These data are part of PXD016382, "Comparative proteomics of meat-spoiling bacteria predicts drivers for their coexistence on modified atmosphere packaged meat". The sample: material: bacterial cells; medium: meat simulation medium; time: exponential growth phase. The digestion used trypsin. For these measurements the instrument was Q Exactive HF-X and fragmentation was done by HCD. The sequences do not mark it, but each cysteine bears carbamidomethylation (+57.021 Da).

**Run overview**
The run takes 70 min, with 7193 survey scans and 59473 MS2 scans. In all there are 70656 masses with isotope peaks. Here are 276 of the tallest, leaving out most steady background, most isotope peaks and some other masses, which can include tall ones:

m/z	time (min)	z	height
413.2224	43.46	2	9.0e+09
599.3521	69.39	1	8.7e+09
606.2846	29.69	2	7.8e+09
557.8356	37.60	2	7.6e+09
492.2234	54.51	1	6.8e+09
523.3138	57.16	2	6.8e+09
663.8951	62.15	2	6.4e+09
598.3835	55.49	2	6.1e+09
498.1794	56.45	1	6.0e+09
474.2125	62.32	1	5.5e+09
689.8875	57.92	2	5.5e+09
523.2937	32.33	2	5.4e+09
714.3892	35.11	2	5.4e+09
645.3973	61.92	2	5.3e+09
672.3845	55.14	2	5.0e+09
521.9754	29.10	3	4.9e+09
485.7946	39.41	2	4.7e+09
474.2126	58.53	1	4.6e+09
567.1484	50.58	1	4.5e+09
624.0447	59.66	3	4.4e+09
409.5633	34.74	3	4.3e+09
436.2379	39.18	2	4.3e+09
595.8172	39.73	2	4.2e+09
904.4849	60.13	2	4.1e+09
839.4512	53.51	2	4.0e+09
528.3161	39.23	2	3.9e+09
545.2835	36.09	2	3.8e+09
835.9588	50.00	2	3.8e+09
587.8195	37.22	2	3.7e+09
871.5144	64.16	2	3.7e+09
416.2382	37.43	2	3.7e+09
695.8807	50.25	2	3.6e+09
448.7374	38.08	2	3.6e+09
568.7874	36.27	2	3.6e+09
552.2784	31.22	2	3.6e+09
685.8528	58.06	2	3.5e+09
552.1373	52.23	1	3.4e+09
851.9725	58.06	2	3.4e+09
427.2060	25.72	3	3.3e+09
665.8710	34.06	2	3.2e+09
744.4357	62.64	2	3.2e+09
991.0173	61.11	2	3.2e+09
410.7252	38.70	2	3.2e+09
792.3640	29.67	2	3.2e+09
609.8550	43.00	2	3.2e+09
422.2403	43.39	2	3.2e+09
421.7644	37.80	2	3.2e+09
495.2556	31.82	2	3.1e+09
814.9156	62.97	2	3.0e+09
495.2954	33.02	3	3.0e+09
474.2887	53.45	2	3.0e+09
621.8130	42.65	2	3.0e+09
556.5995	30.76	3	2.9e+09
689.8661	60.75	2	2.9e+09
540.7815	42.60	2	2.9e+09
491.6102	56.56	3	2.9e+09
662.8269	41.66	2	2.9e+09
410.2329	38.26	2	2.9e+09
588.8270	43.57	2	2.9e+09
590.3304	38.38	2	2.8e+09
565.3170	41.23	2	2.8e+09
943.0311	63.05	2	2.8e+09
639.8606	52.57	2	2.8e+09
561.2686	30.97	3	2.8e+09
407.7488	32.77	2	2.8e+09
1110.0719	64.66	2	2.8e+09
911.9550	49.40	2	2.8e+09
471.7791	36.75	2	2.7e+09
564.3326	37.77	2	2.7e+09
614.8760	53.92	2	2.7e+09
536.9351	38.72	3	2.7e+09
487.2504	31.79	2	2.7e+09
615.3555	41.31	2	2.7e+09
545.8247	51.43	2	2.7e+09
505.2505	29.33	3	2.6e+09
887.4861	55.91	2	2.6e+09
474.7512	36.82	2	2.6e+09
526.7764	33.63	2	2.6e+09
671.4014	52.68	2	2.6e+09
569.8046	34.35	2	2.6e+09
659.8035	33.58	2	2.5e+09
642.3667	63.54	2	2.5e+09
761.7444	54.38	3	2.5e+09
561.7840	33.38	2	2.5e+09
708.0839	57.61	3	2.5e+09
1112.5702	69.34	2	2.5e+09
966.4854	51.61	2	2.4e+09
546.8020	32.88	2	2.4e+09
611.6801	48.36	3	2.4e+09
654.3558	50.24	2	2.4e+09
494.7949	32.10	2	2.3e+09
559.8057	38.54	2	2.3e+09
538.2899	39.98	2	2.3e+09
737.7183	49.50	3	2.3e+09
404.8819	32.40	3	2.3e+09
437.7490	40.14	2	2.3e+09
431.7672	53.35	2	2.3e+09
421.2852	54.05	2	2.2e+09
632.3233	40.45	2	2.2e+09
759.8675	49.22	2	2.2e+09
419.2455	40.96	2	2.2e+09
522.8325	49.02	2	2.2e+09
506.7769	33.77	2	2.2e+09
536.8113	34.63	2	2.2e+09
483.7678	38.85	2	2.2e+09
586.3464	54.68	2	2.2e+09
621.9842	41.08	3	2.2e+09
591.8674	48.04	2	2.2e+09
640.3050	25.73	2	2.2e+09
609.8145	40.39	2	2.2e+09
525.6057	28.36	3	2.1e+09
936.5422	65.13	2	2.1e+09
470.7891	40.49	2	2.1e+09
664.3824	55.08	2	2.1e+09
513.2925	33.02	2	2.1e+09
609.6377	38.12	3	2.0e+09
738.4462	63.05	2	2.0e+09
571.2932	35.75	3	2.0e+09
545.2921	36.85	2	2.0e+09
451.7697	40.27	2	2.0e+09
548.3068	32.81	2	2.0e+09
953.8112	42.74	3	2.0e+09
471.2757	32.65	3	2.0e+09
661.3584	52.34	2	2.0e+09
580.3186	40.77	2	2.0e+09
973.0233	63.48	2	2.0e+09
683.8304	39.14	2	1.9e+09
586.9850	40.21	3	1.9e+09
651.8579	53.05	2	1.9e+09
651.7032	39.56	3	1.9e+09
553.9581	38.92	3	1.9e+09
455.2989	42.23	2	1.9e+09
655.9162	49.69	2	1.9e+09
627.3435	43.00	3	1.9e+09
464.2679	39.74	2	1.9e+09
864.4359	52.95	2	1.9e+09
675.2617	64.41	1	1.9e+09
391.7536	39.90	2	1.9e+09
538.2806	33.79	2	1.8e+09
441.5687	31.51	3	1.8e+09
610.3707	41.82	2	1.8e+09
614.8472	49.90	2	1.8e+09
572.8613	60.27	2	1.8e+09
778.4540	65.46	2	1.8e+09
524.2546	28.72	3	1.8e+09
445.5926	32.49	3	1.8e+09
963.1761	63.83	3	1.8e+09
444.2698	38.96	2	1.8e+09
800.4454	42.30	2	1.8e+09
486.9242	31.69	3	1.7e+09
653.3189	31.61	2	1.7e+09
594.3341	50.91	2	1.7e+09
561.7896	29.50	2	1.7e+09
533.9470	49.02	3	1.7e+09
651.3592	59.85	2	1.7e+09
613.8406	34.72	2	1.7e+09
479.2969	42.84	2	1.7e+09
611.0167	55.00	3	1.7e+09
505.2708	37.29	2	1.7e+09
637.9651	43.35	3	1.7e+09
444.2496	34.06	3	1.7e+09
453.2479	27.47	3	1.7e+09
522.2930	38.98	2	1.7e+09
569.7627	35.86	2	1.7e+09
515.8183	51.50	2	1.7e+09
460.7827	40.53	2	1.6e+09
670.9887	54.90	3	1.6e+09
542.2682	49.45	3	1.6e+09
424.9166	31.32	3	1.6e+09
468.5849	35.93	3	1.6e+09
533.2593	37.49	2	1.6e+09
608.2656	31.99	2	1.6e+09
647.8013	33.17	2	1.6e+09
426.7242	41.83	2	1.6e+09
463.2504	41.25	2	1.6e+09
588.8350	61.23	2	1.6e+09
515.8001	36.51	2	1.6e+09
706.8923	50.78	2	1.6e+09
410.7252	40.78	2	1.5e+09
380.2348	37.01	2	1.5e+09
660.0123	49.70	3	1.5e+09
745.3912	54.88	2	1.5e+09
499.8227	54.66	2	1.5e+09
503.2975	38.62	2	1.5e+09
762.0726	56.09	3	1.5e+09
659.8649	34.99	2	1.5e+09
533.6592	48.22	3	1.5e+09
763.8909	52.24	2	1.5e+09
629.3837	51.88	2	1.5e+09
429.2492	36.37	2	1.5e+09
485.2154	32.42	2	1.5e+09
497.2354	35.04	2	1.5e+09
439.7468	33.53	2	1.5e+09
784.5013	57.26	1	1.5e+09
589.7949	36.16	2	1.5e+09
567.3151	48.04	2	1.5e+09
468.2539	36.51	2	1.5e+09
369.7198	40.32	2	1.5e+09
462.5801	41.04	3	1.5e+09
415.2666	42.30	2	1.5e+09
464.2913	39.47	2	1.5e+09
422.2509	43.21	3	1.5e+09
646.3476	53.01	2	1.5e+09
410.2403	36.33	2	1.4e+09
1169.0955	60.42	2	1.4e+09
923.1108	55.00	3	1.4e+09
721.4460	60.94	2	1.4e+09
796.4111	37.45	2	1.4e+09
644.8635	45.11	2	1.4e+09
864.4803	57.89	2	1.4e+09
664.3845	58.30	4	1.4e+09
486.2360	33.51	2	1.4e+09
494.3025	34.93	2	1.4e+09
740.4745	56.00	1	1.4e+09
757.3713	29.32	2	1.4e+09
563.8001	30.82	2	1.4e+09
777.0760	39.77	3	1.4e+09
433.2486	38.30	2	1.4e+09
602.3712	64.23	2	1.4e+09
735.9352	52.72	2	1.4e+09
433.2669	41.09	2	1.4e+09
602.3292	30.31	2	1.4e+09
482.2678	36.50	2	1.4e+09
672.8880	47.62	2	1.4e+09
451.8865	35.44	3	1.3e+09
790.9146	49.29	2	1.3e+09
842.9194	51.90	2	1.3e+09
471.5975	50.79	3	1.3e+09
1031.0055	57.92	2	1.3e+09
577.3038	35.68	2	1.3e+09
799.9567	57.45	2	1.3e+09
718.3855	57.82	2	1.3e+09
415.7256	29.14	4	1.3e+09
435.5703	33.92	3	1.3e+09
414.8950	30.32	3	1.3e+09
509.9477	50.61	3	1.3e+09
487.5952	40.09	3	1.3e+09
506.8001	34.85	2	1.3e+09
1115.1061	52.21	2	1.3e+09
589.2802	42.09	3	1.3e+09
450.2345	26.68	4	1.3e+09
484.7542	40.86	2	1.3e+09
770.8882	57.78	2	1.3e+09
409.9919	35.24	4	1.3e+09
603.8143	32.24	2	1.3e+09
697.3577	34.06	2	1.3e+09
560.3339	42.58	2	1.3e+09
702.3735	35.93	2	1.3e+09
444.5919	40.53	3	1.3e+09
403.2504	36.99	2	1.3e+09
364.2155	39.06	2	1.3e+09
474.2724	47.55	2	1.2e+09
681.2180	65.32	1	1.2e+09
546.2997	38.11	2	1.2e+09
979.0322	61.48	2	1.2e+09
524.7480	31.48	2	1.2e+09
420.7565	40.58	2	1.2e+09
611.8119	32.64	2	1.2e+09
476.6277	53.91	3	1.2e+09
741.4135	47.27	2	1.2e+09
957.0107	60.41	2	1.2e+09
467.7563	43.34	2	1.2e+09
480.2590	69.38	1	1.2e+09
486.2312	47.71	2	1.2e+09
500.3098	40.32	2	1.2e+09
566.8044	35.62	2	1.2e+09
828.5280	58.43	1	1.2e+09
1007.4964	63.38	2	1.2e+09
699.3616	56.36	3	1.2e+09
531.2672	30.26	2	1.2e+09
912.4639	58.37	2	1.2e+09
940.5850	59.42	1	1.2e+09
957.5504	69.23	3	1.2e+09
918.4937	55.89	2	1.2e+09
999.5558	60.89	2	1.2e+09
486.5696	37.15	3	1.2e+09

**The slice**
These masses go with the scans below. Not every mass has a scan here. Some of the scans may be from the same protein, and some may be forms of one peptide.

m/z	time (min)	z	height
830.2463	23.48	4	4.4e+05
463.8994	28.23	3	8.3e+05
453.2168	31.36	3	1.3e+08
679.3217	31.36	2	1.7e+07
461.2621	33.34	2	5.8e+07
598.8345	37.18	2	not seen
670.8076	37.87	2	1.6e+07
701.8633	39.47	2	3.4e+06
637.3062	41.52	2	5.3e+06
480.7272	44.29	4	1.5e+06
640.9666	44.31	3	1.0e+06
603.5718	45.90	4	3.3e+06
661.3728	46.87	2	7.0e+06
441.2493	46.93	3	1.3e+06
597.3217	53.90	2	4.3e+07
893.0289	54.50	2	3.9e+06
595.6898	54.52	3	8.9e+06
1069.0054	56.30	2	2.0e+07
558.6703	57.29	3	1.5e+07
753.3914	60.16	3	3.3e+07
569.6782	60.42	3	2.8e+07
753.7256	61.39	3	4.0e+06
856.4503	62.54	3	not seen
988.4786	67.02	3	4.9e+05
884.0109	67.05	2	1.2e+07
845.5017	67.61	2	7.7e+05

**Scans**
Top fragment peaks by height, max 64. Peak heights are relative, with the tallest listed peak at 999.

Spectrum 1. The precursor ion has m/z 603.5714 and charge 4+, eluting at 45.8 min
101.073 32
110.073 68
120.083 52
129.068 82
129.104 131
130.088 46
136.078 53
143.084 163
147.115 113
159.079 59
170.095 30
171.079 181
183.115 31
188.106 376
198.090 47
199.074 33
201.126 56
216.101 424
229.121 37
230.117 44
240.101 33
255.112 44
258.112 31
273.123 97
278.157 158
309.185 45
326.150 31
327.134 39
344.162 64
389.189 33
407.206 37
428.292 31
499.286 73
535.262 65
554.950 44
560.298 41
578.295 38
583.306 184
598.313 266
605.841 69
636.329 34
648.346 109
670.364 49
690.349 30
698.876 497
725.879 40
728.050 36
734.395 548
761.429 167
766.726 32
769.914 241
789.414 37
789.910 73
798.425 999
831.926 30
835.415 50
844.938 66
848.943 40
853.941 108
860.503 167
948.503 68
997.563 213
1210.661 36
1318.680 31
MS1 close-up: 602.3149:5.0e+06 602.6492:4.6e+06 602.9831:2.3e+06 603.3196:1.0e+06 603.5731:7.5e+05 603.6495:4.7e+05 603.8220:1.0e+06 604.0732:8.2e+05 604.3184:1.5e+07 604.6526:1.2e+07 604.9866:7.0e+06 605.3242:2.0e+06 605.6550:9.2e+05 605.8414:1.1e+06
Fragment assignments: nothing assigned
Top candidate: none found

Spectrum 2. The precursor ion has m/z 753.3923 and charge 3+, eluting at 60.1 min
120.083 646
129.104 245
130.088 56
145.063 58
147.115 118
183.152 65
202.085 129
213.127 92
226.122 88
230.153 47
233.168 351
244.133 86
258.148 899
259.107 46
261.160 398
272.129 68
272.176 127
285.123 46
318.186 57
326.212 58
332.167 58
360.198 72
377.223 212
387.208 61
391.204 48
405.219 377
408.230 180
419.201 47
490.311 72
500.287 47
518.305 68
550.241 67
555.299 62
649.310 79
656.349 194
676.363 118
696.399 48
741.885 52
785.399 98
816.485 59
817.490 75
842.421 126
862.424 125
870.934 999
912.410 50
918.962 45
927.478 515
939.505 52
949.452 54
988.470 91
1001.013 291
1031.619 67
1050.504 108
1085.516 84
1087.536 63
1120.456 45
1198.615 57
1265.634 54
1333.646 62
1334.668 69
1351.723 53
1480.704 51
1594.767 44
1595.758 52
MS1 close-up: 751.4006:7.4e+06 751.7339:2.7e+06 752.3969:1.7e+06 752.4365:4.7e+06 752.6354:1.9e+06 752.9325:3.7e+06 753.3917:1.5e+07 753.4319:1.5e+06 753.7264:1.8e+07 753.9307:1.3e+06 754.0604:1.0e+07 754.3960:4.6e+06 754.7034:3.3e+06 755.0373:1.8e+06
Fragment assignments:
120.083,Imm-F
129.104,y1-H2O
130.088,y1-NH3
145.063,b2
147.115,y1
202.085,int NS
230.153,a3
244.133,y2-NH3
258.148,b3
259.107,int GNS
261.160,y2
318.186,int GLF
377.223,a4
387.208,b4-H2O
391.204,y3-NH3
405.219,b4
408.230,y3
490.311,a5
518.305,b5
555.299,y4
656.349,y5
676.363,y11++
741.885,y12++
785.399,y13++
842.421,y14++
862.424,y15-NH3++
870.934,y15++
918.962,y16-NH3++
927.478,y16++
1001.013,y17++
1351.723,y11
Top candidate: SGLFIGNSMPIRDVDTFFNK
Match confidence: 0.99

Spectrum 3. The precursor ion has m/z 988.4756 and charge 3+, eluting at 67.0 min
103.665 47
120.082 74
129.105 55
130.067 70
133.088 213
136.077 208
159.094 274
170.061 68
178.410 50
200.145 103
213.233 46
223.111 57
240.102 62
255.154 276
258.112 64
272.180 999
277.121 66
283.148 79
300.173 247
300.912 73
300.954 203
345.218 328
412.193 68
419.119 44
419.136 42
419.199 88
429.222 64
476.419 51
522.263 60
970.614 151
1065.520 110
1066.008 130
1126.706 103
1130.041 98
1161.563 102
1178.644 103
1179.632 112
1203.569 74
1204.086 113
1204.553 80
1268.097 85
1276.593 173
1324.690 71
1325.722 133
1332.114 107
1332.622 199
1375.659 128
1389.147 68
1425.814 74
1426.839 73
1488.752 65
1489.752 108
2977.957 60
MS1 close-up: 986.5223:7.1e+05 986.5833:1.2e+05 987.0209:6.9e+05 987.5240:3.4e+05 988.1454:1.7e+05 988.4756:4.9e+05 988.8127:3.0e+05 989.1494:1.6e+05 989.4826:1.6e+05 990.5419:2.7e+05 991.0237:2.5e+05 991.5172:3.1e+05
Fragment assignments:
120.082,Imm-F
129.105,y1-H2O
136.077,Imm-Y
159.094,Imm-W
272.180,a2
277.121,int Q(deam)F
300.173,b2
345.218,y3
429.222,b3
1065.520,y18++
1130.041,y19++
1161.563,y10
1203.569,y20++
1268.097,y21++
1276.593,y11
1332.622,y22++
1375.659,y12
1389.147,y23++
1488.752,y13
1489.752,y13 isotope
Top candidate: WIEQ(deam)FEDSLYYLVDSGNEWKDPTK
Match confidence: 0.85

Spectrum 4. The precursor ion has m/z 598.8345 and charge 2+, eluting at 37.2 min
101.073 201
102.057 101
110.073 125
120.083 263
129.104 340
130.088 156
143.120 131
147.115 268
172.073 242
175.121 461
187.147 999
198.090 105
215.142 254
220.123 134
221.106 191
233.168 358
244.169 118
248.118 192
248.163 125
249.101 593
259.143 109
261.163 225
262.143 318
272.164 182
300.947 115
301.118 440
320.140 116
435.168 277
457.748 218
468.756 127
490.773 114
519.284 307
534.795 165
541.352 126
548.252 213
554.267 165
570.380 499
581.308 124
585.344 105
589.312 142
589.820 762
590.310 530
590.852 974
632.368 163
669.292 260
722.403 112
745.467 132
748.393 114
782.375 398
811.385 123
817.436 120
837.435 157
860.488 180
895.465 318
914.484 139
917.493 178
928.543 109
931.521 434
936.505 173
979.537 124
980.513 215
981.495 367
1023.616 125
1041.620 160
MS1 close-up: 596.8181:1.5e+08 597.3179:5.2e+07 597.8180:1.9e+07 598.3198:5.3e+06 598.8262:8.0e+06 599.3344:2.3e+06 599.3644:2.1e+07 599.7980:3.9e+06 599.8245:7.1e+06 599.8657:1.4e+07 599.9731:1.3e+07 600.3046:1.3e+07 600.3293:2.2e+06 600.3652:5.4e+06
Fragment assignments:
110.073,Imm-H
120.083,Imm-F
129.104,y1-H2O
130.088,y1-NH3
147.115,y1
233.168,a2
244.169,y2
261.163,b2
468.756,y8++
585.344,y5
722.403,y6
837.435,y7
936.505,y8
Top candidate: FLVDHINNPK
Match confidence: 0.99

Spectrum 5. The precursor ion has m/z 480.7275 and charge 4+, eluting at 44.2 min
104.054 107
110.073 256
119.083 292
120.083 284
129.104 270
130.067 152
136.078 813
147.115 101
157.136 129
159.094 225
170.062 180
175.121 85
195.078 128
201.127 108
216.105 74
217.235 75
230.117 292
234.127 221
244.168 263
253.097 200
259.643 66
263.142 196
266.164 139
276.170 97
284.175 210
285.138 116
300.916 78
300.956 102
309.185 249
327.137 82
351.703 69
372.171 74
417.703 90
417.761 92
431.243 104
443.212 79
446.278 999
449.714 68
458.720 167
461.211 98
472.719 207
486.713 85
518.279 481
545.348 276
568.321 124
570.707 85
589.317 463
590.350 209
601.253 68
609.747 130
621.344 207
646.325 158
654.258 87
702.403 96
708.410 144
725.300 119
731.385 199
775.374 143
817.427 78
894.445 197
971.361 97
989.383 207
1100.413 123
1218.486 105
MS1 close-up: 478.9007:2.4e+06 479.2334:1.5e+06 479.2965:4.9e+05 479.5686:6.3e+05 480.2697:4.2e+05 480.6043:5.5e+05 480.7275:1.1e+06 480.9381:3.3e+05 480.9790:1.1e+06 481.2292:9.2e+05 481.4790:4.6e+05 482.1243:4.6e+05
Fragment assignments:
104.054,Imm-M
110.073,Imm-H
120.083,Imm-F
129.104,y1-H2O
147.115,y1
230.117,b2
259.643,y4++
266.164,y2-H2O
284.175,y2
351.703,y6++
372.171,int SFH
431.243,y3
443.212,int ASFH
486.713,b8++
518.279,y4
589.317,y5
609.747,b10++
702.403,y6
817.427,y7
1218.486,b10
Top candidate: TQEEFHEAMDLASFHK
Match confidence: 0.99
Likely interfering peptide: KLYYYYVGITR/3 at m/z 480.27, with y1 175.121, y2 276.170, y4 446.278, y5 545.348, b4 568.321, y6 708.410, b5 731.385, b6 894.445

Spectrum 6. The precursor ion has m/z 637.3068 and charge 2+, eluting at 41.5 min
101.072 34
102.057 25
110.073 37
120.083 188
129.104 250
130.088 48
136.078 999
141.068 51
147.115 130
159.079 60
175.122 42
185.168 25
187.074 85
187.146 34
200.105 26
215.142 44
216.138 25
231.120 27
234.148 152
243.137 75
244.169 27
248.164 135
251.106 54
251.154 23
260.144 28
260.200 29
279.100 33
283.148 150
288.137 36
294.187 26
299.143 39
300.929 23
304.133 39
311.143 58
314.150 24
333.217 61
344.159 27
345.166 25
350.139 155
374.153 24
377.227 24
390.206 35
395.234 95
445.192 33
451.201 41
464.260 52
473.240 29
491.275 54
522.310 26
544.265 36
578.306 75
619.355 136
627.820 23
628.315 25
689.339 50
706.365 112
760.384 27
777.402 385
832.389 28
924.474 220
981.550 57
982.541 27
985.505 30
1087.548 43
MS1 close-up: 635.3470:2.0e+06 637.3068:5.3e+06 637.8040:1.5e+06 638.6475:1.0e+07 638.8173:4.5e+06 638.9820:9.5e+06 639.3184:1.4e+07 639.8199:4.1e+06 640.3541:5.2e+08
Fragment assignments:
101.072,Imm-Q
120.083,Imm-F
129.104,y1-H2O
130.088,y1-NH3
136.078,Imm-Y
147.115,y1
159.079,a2
187.074,b2
200.105,int AQ
216.138,y2-H2O
231.120,int MV
234.148,y2
251.106,int DY-CO
279.100,int DY
283.148,int YF-CO
311.143,int YF
314.150,int AQN
333.217,y3
345.166,int NMV
350.139,b3
374.153,int QNM
445.192,int AQNM
464.260,y4
578.306,y5
689.339,y6-NH3
706.365,y6
777.402,y7
924.474,y8
1087.548,y9
Top candidate: ADYFAQNMVSK
Match confidence: 0.99

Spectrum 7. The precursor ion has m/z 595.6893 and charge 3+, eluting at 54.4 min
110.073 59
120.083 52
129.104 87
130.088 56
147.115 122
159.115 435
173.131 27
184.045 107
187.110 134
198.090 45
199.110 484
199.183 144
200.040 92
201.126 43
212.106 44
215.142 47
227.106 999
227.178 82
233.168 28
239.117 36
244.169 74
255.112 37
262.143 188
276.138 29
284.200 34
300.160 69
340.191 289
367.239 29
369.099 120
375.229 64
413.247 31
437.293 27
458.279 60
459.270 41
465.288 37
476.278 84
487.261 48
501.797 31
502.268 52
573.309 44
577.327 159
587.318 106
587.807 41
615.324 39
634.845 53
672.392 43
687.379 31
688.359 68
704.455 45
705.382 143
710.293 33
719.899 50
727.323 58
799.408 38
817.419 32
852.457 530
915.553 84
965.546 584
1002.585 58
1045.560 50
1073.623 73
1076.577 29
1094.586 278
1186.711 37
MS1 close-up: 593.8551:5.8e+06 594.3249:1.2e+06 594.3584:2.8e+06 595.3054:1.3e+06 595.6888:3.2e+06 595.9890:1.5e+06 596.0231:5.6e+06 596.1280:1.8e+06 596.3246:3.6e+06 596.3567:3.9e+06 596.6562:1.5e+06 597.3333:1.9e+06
Fragment assignments:
110.073,Imm-H
129.104,y1-H2O
130.088,y1-NH3
147.115,y1
159.115,a2
187.110,b2
244.169,y2
458.279,y8++
501.797,y9++
704.455,y6
915.553,y8
1002.585,y9
1073.623,y10
1186.711,y11
Top candidate: SVEGIILASPNPIHLPK
Match confidence: 0.99

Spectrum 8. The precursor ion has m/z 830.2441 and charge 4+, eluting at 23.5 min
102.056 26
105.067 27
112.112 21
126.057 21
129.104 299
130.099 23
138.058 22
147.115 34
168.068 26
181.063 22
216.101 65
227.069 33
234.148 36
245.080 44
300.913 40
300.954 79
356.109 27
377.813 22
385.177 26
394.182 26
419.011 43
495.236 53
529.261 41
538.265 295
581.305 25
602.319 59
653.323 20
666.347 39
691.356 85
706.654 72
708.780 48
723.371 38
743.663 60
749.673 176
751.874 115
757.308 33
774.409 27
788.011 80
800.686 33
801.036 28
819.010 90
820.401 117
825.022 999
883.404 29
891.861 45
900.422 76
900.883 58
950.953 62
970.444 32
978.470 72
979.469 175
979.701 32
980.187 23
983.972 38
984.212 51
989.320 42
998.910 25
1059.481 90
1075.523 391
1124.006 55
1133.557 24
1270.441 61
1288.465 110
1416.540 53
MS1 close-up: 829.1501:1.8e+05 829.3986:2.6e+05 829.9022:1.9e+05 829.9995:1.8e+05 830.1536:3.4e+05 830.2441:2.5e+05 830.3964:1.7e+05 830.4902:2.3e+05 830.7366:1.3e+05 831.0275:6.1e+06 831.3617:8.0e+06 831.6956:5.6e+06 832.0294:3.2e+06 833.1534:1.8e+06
Fragment assignments: nothing assigned
Top candidate: unknown

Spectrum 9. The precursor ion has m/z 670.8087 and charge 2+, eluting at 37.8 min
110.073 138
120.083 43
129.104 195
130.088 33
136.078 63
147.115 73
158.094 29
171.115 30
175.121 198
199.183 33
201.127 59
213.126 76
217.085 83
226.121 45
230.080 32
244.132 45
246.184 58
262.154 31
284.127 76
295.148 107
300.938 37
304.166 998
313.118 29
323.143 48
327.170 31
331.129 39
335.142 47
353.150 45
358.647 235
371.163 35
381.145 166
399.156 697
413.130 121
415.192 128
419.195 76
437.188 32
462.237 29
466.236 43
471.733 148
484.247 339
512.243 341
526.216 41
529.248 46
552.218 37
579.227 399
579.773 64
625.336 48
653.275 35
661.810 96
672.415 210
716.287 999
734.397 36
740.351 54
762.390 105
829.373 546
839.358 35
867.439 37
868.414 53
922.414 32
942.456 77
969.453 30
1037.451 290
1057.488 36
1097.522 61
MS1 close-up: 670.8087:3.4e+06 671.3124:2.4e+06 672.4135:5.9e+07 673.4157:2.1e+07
Fragment assignments:
110.073,Imm-H
158.094,y1-NH3
175.121,y1
217.085,int TD
284.127,b3
304.166,y2
358.647,y5++
371.163,a4
381.145,b4-H2O
399.156,b4
413.130,int HCD
415.192,y6++
419.195,y3
471.733,y7++
484.247,a5
512.243,b5
526.216,int IHCD
529.248,y8++
579.227,y4
579.773,y9++
716.287,y5
734.397,a7
762.390,b7
829.373,y6
922.414,b8
942.456,y7
1037.451,b9
1057.488,y8
Top candidate: (pyro)-QATDIIHCDER
Match confidence: 0.99

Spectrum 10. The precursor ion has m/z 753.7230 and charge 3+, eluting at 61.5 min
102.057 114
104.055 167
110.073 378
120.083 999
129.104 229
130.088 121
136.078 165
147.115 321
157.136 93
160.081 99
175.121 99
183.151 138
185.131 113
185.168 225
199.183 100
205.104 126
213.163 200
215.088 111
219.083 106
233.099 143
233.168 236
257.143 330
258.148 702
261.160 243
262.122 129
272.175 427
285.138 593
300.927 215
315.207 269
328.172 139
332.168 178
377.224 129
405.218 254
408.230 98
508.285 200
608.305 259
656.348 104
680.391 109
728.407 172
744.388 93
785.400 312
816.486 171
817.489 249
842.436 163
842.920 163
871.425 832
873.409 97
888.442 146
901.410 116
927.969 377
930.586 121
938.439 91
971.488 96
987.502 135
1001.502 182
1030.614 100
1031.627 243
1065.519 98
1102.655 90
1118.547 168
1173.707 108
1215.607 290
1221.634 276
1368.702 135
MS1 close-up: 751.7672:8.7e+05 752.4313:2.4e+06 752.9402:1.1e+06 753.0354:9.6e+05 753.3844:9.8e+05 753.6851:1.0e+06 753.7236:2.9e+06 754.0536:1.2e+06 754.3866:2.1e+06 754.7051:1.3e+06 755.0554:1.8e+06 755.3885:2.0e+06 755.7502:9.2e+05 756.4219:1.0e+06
Compared with scan 2, this peptide measures about 0.99 Da heavier. Shared peaks include that scan's b3, b4, y1, y2, y3, y5 and y13++. Moved by the same mass, divided by the ion's charge: that scan's y14++ to 842.920, y15++ to 871.425, y16++ to 927.969, y17++ to 1001.502.
Fragment assignments:
104.055,Imm-M
120.083,Imm-F
129.104,y1-H2O
130.088,y1-NH3
147.115,y1
258.148,b3
261.160,y2
377.224,a4
405.218,b4
408.230,y3
656.348,y5
785.400,y13++
842.920,y14++
871.425,y15++
927.969,y16++
1001.502,y17++
Top candidate: SGLFIGN(deam)SMPIRDVDTFFNK
Match confidence: 0.98

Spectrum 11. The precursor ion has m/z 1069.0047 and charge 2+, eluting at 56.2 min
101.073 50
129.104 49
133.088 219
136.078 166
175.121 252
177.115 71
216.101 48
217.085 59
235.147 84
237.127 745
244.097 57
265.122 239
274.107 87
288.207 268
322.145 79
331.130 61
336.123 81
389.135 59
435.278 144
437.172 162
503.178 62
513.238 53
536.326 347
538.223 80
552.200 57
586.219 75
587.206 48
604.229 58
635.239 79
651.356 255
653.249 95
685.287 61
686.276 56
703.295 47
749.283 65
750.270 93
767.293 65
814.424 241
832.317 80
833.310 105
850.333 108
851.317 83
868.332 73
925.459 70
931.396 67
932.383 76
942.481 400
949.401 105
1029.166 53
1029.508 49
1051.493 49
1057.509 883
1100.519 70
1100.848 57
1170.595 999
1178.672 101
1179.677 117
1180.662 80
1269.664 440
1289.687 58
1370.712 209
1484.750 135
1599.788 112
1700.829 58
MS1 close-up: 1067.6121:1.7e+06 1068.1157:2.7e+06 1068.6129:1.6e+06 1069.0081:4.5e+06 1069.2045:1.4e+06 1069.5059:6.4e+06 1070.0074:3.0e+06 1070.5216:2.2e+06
Fragment assignments:
101.073,Imm-Q
136.078,Imm-Y
175.121,y1
216.101,int NT
217.085,int DT
237.127,a2
244.097,int DQ
265.122,b2
274.107,int GDT
288.207,y2
322.145,b3
331.130,int TDN
336.123,int YGD
389.135,int GDTD
435.278,y3
437.172,b4
536.326,y4
538.223,b5
635.239,b6-H2O
651.356,y5
653.249,b6
749.283,b7-H2O
750.270,b7-NH3
767.293,b7
814.424,y6
850.333,b8-H2O
851.317,b8-NH3
925.459,y7-NH3
942.481,y7
949.401,b9-H2O
1057.509,y8
1170.595,y9
1269.664,y10
1370.712,y11
1484.750,y12
1599.788,y13
1700.829,y14
Top candidate: TYGDTDNTVIDQYDTFLR
Match confidence: 0.99

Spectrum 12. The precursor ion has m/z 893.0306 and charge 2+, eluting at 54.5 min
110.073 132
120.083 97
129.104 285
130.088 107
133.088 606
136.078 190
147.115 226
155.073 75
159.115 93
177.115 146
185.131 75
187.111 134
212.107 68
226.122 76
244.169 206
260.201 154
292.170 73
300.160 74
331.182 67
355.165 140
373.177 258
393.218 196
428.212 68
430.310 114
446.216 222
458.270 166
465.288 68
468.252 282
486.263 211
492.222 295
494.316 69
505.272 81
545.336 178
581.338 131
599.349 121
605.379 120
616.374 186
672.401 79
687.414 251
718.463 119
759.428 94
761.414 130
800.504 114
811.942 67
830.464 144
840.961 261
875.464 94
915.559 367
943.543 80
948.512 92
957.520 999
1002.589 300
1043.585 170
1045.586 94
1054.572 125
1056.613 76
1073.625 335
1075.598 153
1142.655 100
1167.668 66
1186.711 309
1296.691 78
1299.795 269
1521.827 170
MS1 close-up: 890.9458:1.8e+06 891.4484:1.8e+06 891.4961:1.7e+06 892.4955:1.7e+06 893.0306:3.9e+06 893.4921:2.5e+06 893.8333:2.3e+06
The same neutral mass as scan 7, in a different charge state and at about the same time. The peaks in common include that scan's b2, y1, y2, y8, y9, y10 and y11.
Fragment assignments:
110.073,Imm-H
129.104,y1-H2O
130.088,y1-NH3
147.115,y1
159.115,a2
187.111,b2
244.169,y2
300.160,int EGI
355.165,b4-H2O
373.177,b4
458.270,a5
468.252,b5-H2O
486.263,b5
494.316,y4
581.338,b6-H2O
599.349,b6
915.559,y8
1002.589,y9
1073.625,y10
1186.711,y11
1299.795,y12
Top candidate: SVEGIILASPNPIHLPK
Match confidence: 0.99

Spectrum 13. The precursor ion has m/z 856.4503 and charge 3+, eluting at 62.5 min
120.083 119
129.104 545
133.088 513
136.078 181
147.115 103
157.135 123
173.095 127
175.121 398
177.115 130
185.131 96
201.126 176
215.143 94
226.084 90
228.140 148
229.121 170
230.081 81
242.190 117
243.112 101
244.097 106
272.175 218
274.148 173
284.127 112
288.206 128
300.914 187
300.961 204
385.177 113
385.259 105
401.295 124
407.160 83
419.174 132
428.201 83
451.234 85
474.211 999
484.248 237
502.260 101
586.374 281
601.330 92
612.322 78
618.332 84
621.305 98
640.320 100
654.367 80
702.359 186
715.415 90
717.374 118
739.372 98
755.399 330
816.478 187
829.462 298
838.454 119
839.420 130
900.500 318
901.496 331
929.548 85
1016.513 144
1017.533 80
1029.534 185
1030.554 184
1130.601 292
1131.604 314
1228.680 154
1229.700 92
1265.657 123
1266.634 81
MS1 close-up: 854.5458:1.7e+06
Fragment assignments:
136.078,Imm-Y
173.095,b2
175.121,y1
274.148,a3
284.127,b3-H2O
288.206,y2
385.177,b4-H2O
401.295,y3
407.160,int NEY
484.248,b5-H2O
502.260,b5
586.374,y5
601.330,b6
715.415,y6
829.462,y7
900.500,y8
901.496,y8 isotope
1029.534,y9
1130.601,y10
1131.604,y10 isotope
Top candidate: ATETVVNEYLTTLTEANEGQLIR at M+2
Match confidence: 0.55
Not ruled out: ATETVVN(deam)EYLTTLTEANEGQLIR at M+1 (prob. 0.45)

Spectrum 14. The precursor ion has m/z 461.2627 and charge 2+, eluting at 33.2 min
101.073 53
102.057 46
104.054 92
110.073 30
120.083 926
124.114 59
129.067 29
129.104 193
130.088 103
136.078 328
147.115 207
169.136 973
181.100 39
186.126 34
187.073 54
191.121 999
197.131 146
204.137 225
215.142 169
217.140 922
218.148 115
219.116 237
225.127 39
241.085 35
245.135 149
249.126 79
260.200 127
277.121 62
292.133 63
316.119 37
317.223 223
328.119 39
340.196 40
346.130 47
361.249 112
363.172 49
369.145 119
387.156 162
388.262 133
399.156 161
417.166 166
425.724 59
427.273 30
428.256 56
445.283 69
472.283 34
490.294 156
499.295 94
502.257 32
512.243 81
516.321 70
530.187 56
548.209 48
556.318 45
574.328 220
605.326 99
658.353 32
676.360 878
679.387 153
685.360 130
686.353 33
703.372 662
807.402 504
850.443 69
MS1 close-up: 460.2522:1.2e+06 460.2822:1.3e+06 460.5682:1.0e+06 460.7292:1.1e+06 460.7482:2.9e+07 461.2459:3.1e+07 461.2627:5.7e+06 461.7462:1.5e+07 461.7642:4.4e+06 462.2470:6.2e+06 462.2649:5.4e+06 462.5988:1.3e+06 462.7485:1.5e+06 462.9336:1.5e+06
Fragment assignments:
101.073,Imm-Q
102.057,a1
129.104,y1-H2O
130.088,y1-NH3
136.078,Imm-Y
147.115,y1
215.142,a2
225.127,b2-H2O
317.223,y3
340.196,y6++
388.262,y4
499.295,y5-NH3
516.321,y5
679.387,y6
686.353,b6-H2O
Top candidate: ELYQAVAK
Match confidence: 0.99
Likely interfering peptide: IMADETIK/2 at m/z 460.75, with b2 245.135, y2 260.200, y3 361.249, y4 490.294, y5 605.326, y6 676.360, y7 807.402

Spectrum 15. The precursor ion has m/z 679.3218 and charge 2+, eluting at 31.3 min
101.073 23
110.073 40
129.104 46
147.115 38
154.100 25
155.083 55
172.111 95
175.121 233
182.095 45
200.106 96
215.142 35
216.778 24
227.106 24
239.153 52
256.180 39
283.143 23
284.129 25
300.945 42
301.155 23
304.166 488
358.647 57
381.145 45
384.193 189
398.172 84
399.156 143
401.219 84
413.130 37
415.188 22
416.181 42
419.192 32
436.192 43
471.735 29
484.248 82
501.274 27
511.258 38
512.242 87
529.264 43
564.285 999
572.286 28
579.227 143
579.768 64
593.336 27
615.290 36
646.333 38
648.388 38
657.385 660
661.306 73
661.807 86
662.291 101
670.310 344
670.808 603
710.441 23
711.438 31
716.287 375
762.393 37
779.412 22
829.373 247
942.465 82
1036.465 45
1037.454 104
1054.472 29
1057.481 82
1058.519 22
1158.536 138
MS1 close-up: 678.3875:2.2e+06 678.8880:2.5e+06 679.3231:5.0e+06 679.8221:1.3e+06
Relative to scan 9, this peptide measures about 17.03 Da heavier. The peaks in common include that scan's y5, y5++, y6, y6++, y7, y7++, y8 and y9++. Shifted by that mass: scan 9's b3 to 301.155, b4 to 416.181, b5 to 529.264, b7 to 779.412, b9 to 1054.472.
Fragment assignments:
101.073,a1
110.073,Imm-H
172.111,a2
175.121,y1
182.095,b2-H2O
200.106,b2
283.143,b3-H2O
284.129,b3-NH3
301.155,b3
304.166,y2
358.647,y5++
398.172,b4-H2O
399.156,b4-NH3
413.130,int HCD
415.188,y6++
416.181,b4
419.192,y3
471.735,y7++
501.274,a5
511.258,b5-H2O
512.242,b5-NH3
529.264,b5
579.227,y4
579.768,y9++
615.290,y10++
670.310,parent-H2O++
670.808,parent-NH3++
716.287,y5
762.393,b7-NH3
779.412,b7
829.373,y6
942.465,y7
1036.465,b9-H2O
1037.454,b9-NH3
1054.472,b9
1057.481,y8
1158.536,y9
Top candidate: QATDIIHCDER
Match confidence: 0.99

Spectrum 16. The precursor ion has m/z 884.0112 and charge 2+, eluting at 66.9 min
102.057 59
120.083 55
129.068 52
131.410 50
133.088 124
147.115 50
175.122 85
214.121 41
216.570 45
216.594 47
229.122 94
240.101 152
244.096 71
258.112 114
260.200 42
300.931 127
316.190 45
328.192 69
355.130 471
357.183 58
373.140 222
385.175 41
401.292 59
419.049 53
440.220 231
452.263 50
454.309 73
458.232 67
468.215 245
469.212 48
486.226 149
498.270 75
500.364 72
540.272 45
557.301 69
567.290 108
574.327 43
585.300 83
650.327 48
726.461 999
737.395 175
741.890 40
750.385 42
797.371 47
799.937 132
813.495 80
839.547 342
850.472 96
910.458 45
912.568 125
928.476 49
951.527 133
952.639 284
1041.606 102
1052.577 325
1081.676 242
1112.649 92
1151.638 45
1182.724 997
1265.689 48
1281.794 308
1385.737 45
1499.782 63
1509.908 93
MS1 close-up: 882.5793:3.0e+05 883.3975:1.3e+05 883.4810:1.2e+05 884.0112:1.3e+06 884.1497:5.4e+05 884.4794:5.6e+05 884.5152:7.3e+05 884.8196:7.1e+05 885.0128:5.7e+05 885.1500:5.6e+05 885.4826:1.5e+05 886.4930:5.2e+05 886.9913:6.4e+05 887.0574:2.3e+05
Fragment assignments:
102.057,a1
175.122,y1
229.122,int DL
240.101,b2-H2O
244.096,int QD
258.112,b2
328.192,int DLV
355.130,b3-H2O
357.183,int QDL
373.140,b3
401.292,y3
458.232,a4
468.215,b4-H2O
486.226,b4
500.364,y4
557.301,a5
567.290,b5-H2O
585.300,b5
726.461,y6
797.371,b7-H2O
839.547,y7
910.458,b8-H2O
928.476,b8
952.639,y8
1081.676,y9
1182.724,y10
1281.794,y11
1509.908,y13
Top candidate: EQDLVTELIPEVIIR
Match confidence: 0.99

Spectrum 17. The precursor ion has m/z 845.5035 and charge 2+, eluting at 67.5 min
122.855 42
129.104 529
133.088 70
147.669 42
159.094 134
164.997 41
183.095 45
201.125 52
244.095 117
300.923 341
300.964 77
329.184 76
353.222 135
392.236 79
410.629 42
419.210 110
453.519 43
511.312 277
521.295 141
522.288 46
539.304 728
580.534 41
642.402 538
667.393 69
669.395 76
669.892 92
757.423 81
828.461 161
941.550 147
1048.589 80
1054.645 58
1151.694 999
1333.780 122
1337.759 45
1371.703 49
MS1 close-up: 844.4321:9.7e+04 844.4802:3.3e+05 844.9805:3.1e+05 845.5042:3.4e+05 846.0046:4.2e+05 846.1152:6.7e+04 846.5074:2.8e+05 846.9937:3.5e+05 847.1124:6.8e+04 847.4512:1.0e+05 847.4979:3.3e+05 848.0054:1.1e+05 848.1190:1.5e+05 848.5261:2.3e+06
Fragment assignments:
159.094,Imm-W
201.125,int LS
353.222,b3
511.312,a4
521.295,b4-H2O
539.304,b4
642.402,y6
669.395,y12++
669.892,y12++ isotope
757.423,y7
828.461,y8
941.550,y9
1048.589,b9
1054.645,y10
1151.694,y11
1337.759,y12
Top candidate: (pyro)-QIKWPILADPLSGLR
Match confidence: 0.99

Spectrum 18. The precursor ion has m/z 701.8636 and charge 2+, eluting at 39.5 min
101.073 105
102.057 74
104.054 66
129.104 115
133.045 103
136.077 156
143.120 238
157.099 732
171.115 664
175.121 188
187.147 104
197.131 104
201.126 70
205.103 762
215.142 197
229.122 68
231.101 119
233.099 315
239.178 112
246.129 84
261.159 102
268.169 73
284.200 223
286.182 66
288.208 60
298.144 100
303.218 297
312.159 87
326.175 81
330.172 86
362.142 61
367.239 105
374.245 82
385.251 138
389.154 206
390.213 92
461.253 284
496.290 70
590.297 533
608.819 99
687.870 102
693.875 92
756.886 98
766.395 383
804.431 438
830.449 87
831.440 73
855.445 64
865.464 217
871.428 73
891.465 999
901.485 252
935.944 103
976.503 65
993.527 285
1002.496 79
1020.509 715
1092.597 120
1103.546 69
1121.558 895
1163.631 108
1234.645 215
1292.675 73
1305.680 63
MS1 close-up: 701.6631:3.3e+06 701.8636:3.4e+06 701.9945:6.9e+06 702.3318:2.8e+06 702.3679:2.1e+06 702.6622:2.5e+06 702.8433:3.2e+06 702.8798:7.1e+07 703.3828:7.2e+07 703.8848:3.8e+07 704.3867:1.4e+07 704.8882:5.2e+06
Fragment assignments:
101.073,Imm-Q
129.104,y1-H2O
133.045,Imm-C(cam)
201.126,a2
229.122,b2
261.159,y2
374.245,y3
389.154,b3
830.449,y7
901.485,y8
Top candidate: LDCIADNQVLNK
Match confidence: 0.90
Likely interfering peptide: TMENDGYEAVQVGYQDKR/3 at m/z 701.66, with y1 175.121, b2 233.099, y2 303.218, b3 362.142, y6 766.395, y7 865.464, y8 993.527, y9 1092.597, y10 1163.631, y11 1292.675

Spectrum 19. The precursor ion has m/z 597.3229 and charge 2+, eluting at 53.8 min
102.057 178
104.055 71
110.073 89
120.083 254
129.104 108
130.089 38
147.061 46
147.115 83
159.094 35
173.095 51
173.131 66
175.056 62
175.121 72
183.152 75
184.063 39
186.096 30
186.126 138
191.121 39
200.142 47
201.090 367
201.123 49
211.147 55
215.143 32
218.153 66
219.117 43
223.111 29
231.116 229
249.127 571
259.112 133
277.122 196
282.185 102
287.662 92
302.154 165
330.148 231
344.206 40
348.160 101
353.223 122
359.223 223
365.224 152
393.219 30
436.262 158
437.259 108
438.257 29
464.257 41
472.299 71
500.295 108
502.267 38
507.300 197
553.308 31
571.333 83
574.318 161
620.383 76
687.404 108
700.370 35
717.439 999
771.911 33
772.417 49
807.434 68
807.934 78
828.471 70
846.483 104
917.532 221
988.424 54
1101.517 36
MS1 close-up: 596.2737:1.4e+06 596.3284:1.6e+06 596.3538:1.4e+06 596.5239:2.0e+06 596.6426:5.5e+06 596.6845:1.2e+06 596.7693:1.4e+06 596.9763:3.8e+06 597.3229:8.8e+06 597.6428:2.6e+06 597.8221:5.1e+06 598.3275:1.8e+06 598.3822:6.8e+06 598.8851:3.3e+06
Fragment assignments:
102.057,a1
120.083,Imm-F
129.104,y1-H2O
130.089,y1-NH3
147.115,y1
173.095,int AE-CO
183.152,int PL-CO
191.121,int FA-CO
200.142,y2-H2O
201.090,int AE
211.147,int PL
218.153,y2
219.117,int FA
249.127,a2
259.112,b2-H2O
277.122,b2
282.185,int PLA
330.148,b3-H2O
348.160,b3
353.223,int PLAA
359.223,y7++
365.224,y3
436.262,y4
500.295,int PLAAF
507.300,y5
571.333,int PLAAFA
620.383,y6
717.439,y7
828.471,y8-H2O
846.483,y8
Top candidate: EFAEPLAAFAK
Match confidence: 0.99

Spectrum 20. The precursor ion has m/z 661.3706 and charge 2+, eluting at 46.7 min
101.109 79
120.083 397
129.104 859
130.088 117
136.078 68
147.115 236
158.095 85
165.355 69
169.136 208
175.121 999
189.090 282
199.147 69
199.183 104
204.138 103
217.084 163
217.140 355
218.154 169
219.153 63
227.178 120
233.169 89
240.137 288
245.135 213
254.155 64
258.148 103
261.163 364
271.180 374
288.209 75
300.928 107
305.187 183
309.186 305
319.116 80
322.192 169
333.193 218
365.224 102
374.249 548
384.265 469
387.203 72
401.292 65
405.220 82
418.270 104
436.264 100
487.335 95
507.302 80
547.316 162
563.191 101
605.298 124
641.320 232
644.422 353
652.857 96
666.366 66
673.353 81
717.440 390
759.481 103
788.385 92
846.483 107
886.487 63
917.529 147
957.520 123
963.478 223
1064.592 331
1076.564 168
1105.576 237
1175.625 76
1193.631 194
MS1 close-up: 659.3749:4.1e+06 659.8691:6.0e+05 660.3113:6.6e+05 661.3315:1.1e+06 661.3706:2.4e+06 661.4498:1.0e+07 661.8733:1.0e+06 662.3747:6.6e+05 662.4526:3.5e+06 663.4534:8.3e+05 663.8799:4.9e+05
Compared with scan 19, this peptide measures about 128.10 Da heavier. The peaks in common include that scan's y1, y2, y3, y4, y5, y7 and y8. Moved by the same mass: that scan's b2 to 405.220 (b3 here).
Fragment assignments:
101.109,a1
120.083,Imm-F
129.104,y1-H2O
130.088,y1-NH3
147.115,y1
218.154,y2
240.137,b2-H2O
258.148,b2
365.224,y3
405.220,b3
436.264,y4
507.302,y5
605.298,b5
652.857,parent-NH3++
717.440,y7
846.483,y8
886.487,b8
917.529,y9
957.520,b9
1064.592,y10
1175.625,b11
1193.631,y11
Top candidate: KEFAEPLAAFAK
Match confidence: 0.99

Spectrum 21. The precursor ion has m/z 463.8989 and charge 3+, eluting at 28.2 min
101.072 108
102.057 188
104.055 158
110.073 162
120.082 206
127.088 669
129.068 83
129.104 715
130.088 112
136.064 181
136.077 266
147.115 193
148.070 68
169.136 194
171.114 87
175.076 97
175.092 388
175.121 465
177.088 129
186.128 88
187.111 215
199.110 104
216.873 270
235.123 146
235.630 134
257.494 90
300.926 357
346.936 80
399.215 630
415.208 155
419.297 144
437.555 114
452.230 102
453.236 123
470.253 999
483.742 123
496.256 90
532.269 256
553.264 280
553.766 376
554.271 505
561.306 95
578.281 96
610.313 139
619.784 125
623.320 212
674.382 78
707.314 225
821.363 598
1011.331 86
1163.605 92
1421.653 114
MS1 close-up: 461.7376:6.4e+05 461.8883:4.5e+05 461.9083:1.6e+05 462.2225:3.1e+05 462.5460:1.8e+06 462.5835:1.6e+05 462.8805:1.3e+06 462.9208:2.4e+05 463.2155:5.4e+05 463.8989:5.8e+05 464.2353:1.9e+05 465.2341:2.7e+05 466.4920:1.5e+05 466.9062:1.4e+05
Fragment assignments:
102.057,Imm-E
110.073,Imm-H
136.077,Imm-Y
175.121,y1
235.630,y4++
399.215,y3
415.208,b3
470.253,y4
578.281,b4
623.320,y10++
707.314,b5
821.363,b6
Top candidate: (carb)-TNRYENVASHR
Match confidence: 0.70

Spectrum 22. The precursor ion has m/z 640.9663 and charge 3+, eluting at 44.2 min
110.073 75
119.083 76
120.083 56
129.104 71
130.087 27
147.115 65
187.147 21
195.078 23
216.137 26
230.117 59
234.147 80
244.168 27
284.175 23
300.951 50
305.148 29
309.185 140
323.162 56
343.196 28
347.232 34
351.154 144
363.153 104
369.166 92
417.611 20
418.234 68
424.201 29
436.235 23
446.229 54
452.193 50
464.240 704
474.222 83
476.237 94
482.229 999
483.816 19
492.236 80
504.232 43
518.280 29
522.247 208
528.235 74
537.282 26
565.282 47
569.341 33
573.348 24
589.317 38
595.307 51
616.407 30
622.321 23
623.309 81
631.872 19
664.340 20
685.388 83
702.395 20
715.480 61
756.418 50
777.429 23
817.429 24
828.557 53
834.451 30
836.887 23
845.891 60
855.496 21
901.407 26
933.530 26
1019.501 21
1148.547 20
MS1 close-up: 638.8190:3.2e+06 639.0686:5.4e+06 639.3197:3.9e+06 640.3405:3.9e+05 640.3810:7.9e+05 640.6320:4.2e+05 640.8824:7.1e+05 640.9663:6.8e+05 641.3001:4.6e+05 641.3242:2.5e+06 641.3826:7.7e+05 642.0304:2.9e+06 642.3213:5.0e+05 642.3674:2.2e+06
Fragment assignments:
110.073,Imm-H
120.083,Imm-F
129.104,y1-H2O
130.087,y1-NH3
147.115,y1
230.117,b2
284.175,y2
343.196,y6-NH3++
518.280,y4
589.317,y5
702.395,y6
817.429,y7
836.887,y14-H2O++
845.891,y14++
901.407,y15-NH3++
1019.501,y9
1148.547,y10
Top candidate: TQEEFHEAMDLASFHK at M+1
Match confidence: 0.90

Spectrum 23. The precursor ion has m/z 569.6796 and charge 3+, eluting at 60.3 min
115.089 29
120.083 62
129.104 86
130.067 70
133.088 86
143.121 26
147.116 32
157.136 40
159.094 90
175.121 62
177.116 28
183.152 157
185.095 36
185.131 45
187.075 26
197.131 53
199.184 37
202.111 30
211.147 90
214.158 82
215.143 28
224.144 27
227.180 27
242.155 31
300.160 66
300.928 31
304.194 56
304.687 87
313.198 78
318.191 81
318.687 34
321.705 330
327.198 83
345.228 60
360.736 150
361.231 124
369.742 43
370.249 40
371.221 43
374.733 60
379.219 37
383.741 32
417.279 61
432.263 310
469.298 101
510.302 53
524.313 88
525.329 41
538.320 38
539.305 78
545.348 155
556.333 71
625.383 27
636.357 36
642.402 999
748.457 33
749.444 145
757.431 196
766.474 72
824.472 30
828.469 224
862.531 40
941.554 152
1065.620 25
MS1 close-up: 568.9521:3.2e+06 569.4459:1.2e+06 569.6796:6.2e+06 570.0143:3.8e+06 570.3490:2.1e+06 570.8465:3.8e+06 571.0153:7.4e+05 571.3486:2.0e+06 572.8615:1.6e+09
Against scan 17, this peptide measures about 17.02 Da heavier. The peaks in common include that scan's y6, y7, y8 and y9. Shifted by that mass: that scan's b3 to 370.249, b4 to 556.333, b9 to 1065.620.
Fragment assignments:
157.136,int LA-CO
159.094,Imm-W
175.121,y1
177.116,b3-NH3++
183.152,int PI-CO
185.131,int LA
187.075,int AD
199.184,int IL-CO
211.147,int PI
214.158,a2
224.144,b2-H2O
227.180,int IL
242.155,b2
300.160,int LAD
318.191,b5-H2O++
318.687,b5-NH3++
321.705,y6++
327.198,b5++
345.228,y3
370.249,b3
374.733,b6-H2O++
379.219,y7++
383.741,b6++
432.263,y4
510.302,int PILAD
524.313,b9-H2O++
525.329,int IKWP
538.320,b4-H2O
539.305,b4-NH3
545.348,y5
556.333,b4
636.357,b5-NH3
642.402,y6
748.457,b6-H2O
749.444,b6-NH3
757.431,y7
766.474,b6
828.469,y8
862.531,b7-NH3
941.554,y9
1065.620,b9
Top candidate: QIKWPILADPLSGLR
Match confidence: 0.99

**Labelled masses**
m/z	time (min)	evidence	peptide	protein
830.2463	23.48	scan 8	no label	-
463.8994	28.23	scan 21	(carb)-TNRYENVASHR (uncertain)	menD, if the peptide is right
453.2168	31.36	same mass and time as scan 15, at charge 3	QATDIIHCDER	menD
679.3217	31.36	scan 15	QATDIIHCDER	menD
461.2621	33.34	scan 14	ELYQAVAK	menD
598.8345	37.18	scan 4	FLVDHINNPK	LacI family transcriptional regulator (A0A2R8A2K4)
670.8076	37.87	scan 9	(pyro)-QATDIIHCDER	menD
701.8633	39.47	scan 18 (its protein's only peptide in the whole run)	LDCIADNQVLNK	GNAT family N-acetyltransferase (A0A7Z8D0H5) (rests on one peptide)
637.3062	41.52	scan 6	ADYFAQNMVSK	LacI family transcriptional regulator (A0A2R8A2K4)
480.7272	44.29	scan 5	TQEEFHEAMDLASFHK	menD
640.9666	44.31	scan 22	TQEEFHEAMDLASFHK at M+1	menD
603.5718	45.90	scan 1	no label	-
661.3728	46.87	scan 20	KEFAEPLAAFAK	menD
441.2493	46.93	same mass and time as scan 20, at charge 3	KEFAEPLAAFAK	menD
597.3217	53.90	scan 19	EFAEPLAAFAK	menD
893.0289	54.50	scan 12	SVEGIILASPNPIHLPK	LacI family transcriptional regulator (A0A2R8A2K4)
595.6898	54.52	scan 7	SVEGIILASPNPIHLPK	LacI family transcriptional regulator (A0A2R8A2K4)
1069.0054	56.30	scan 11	TYGDTDNTVIDQYDTFLR	menD
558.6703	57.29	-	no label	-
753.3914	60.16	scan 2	SGLFIGNSMPIRDVDTFFNK	menD
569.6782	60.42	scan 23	QIKWPILADPLSGLR	menD
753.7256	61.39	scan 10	SGLFIGN(deam)SMPIRDVDTFFNK	menD
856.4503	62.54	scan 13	ATETVVNEYLTTLTEANEGQLIR at M+2 (uncertain)	menD
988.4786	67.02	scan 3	WIEQ(deam)FEDSLYYLVDSGNEWKDPTK	menD
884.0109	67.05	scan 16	EQDLVTELIPEVIIR	menD
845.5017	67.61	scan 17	(pyro)-QIKWPILADPLSGLR	menD

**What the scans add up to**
- Scans 2, 3, 5, 9, 10, 11, 13, 14, 15, 16, 17, 19, 20, 22 and 23: 11 peptides of 2-succinyl-5-enolpyruvyl-6-hydroxy-3-cyclohexene-1-carboxylate synthase (menD, A0A7Z8CZF7). These scans cover residues 233-292, 305-339, 367-389, 399-418, 530-545 and 565-572 of its 581 residues. Scan 21 may belong here too.
- Scans 4, 6, 7 and 12: 3 peptides of LacI family transcriptional regulator (CKN69_06000, A0A2R8A2K4). These scans cover residues 49-59, 117-133 and 304-313 of its 337 residues.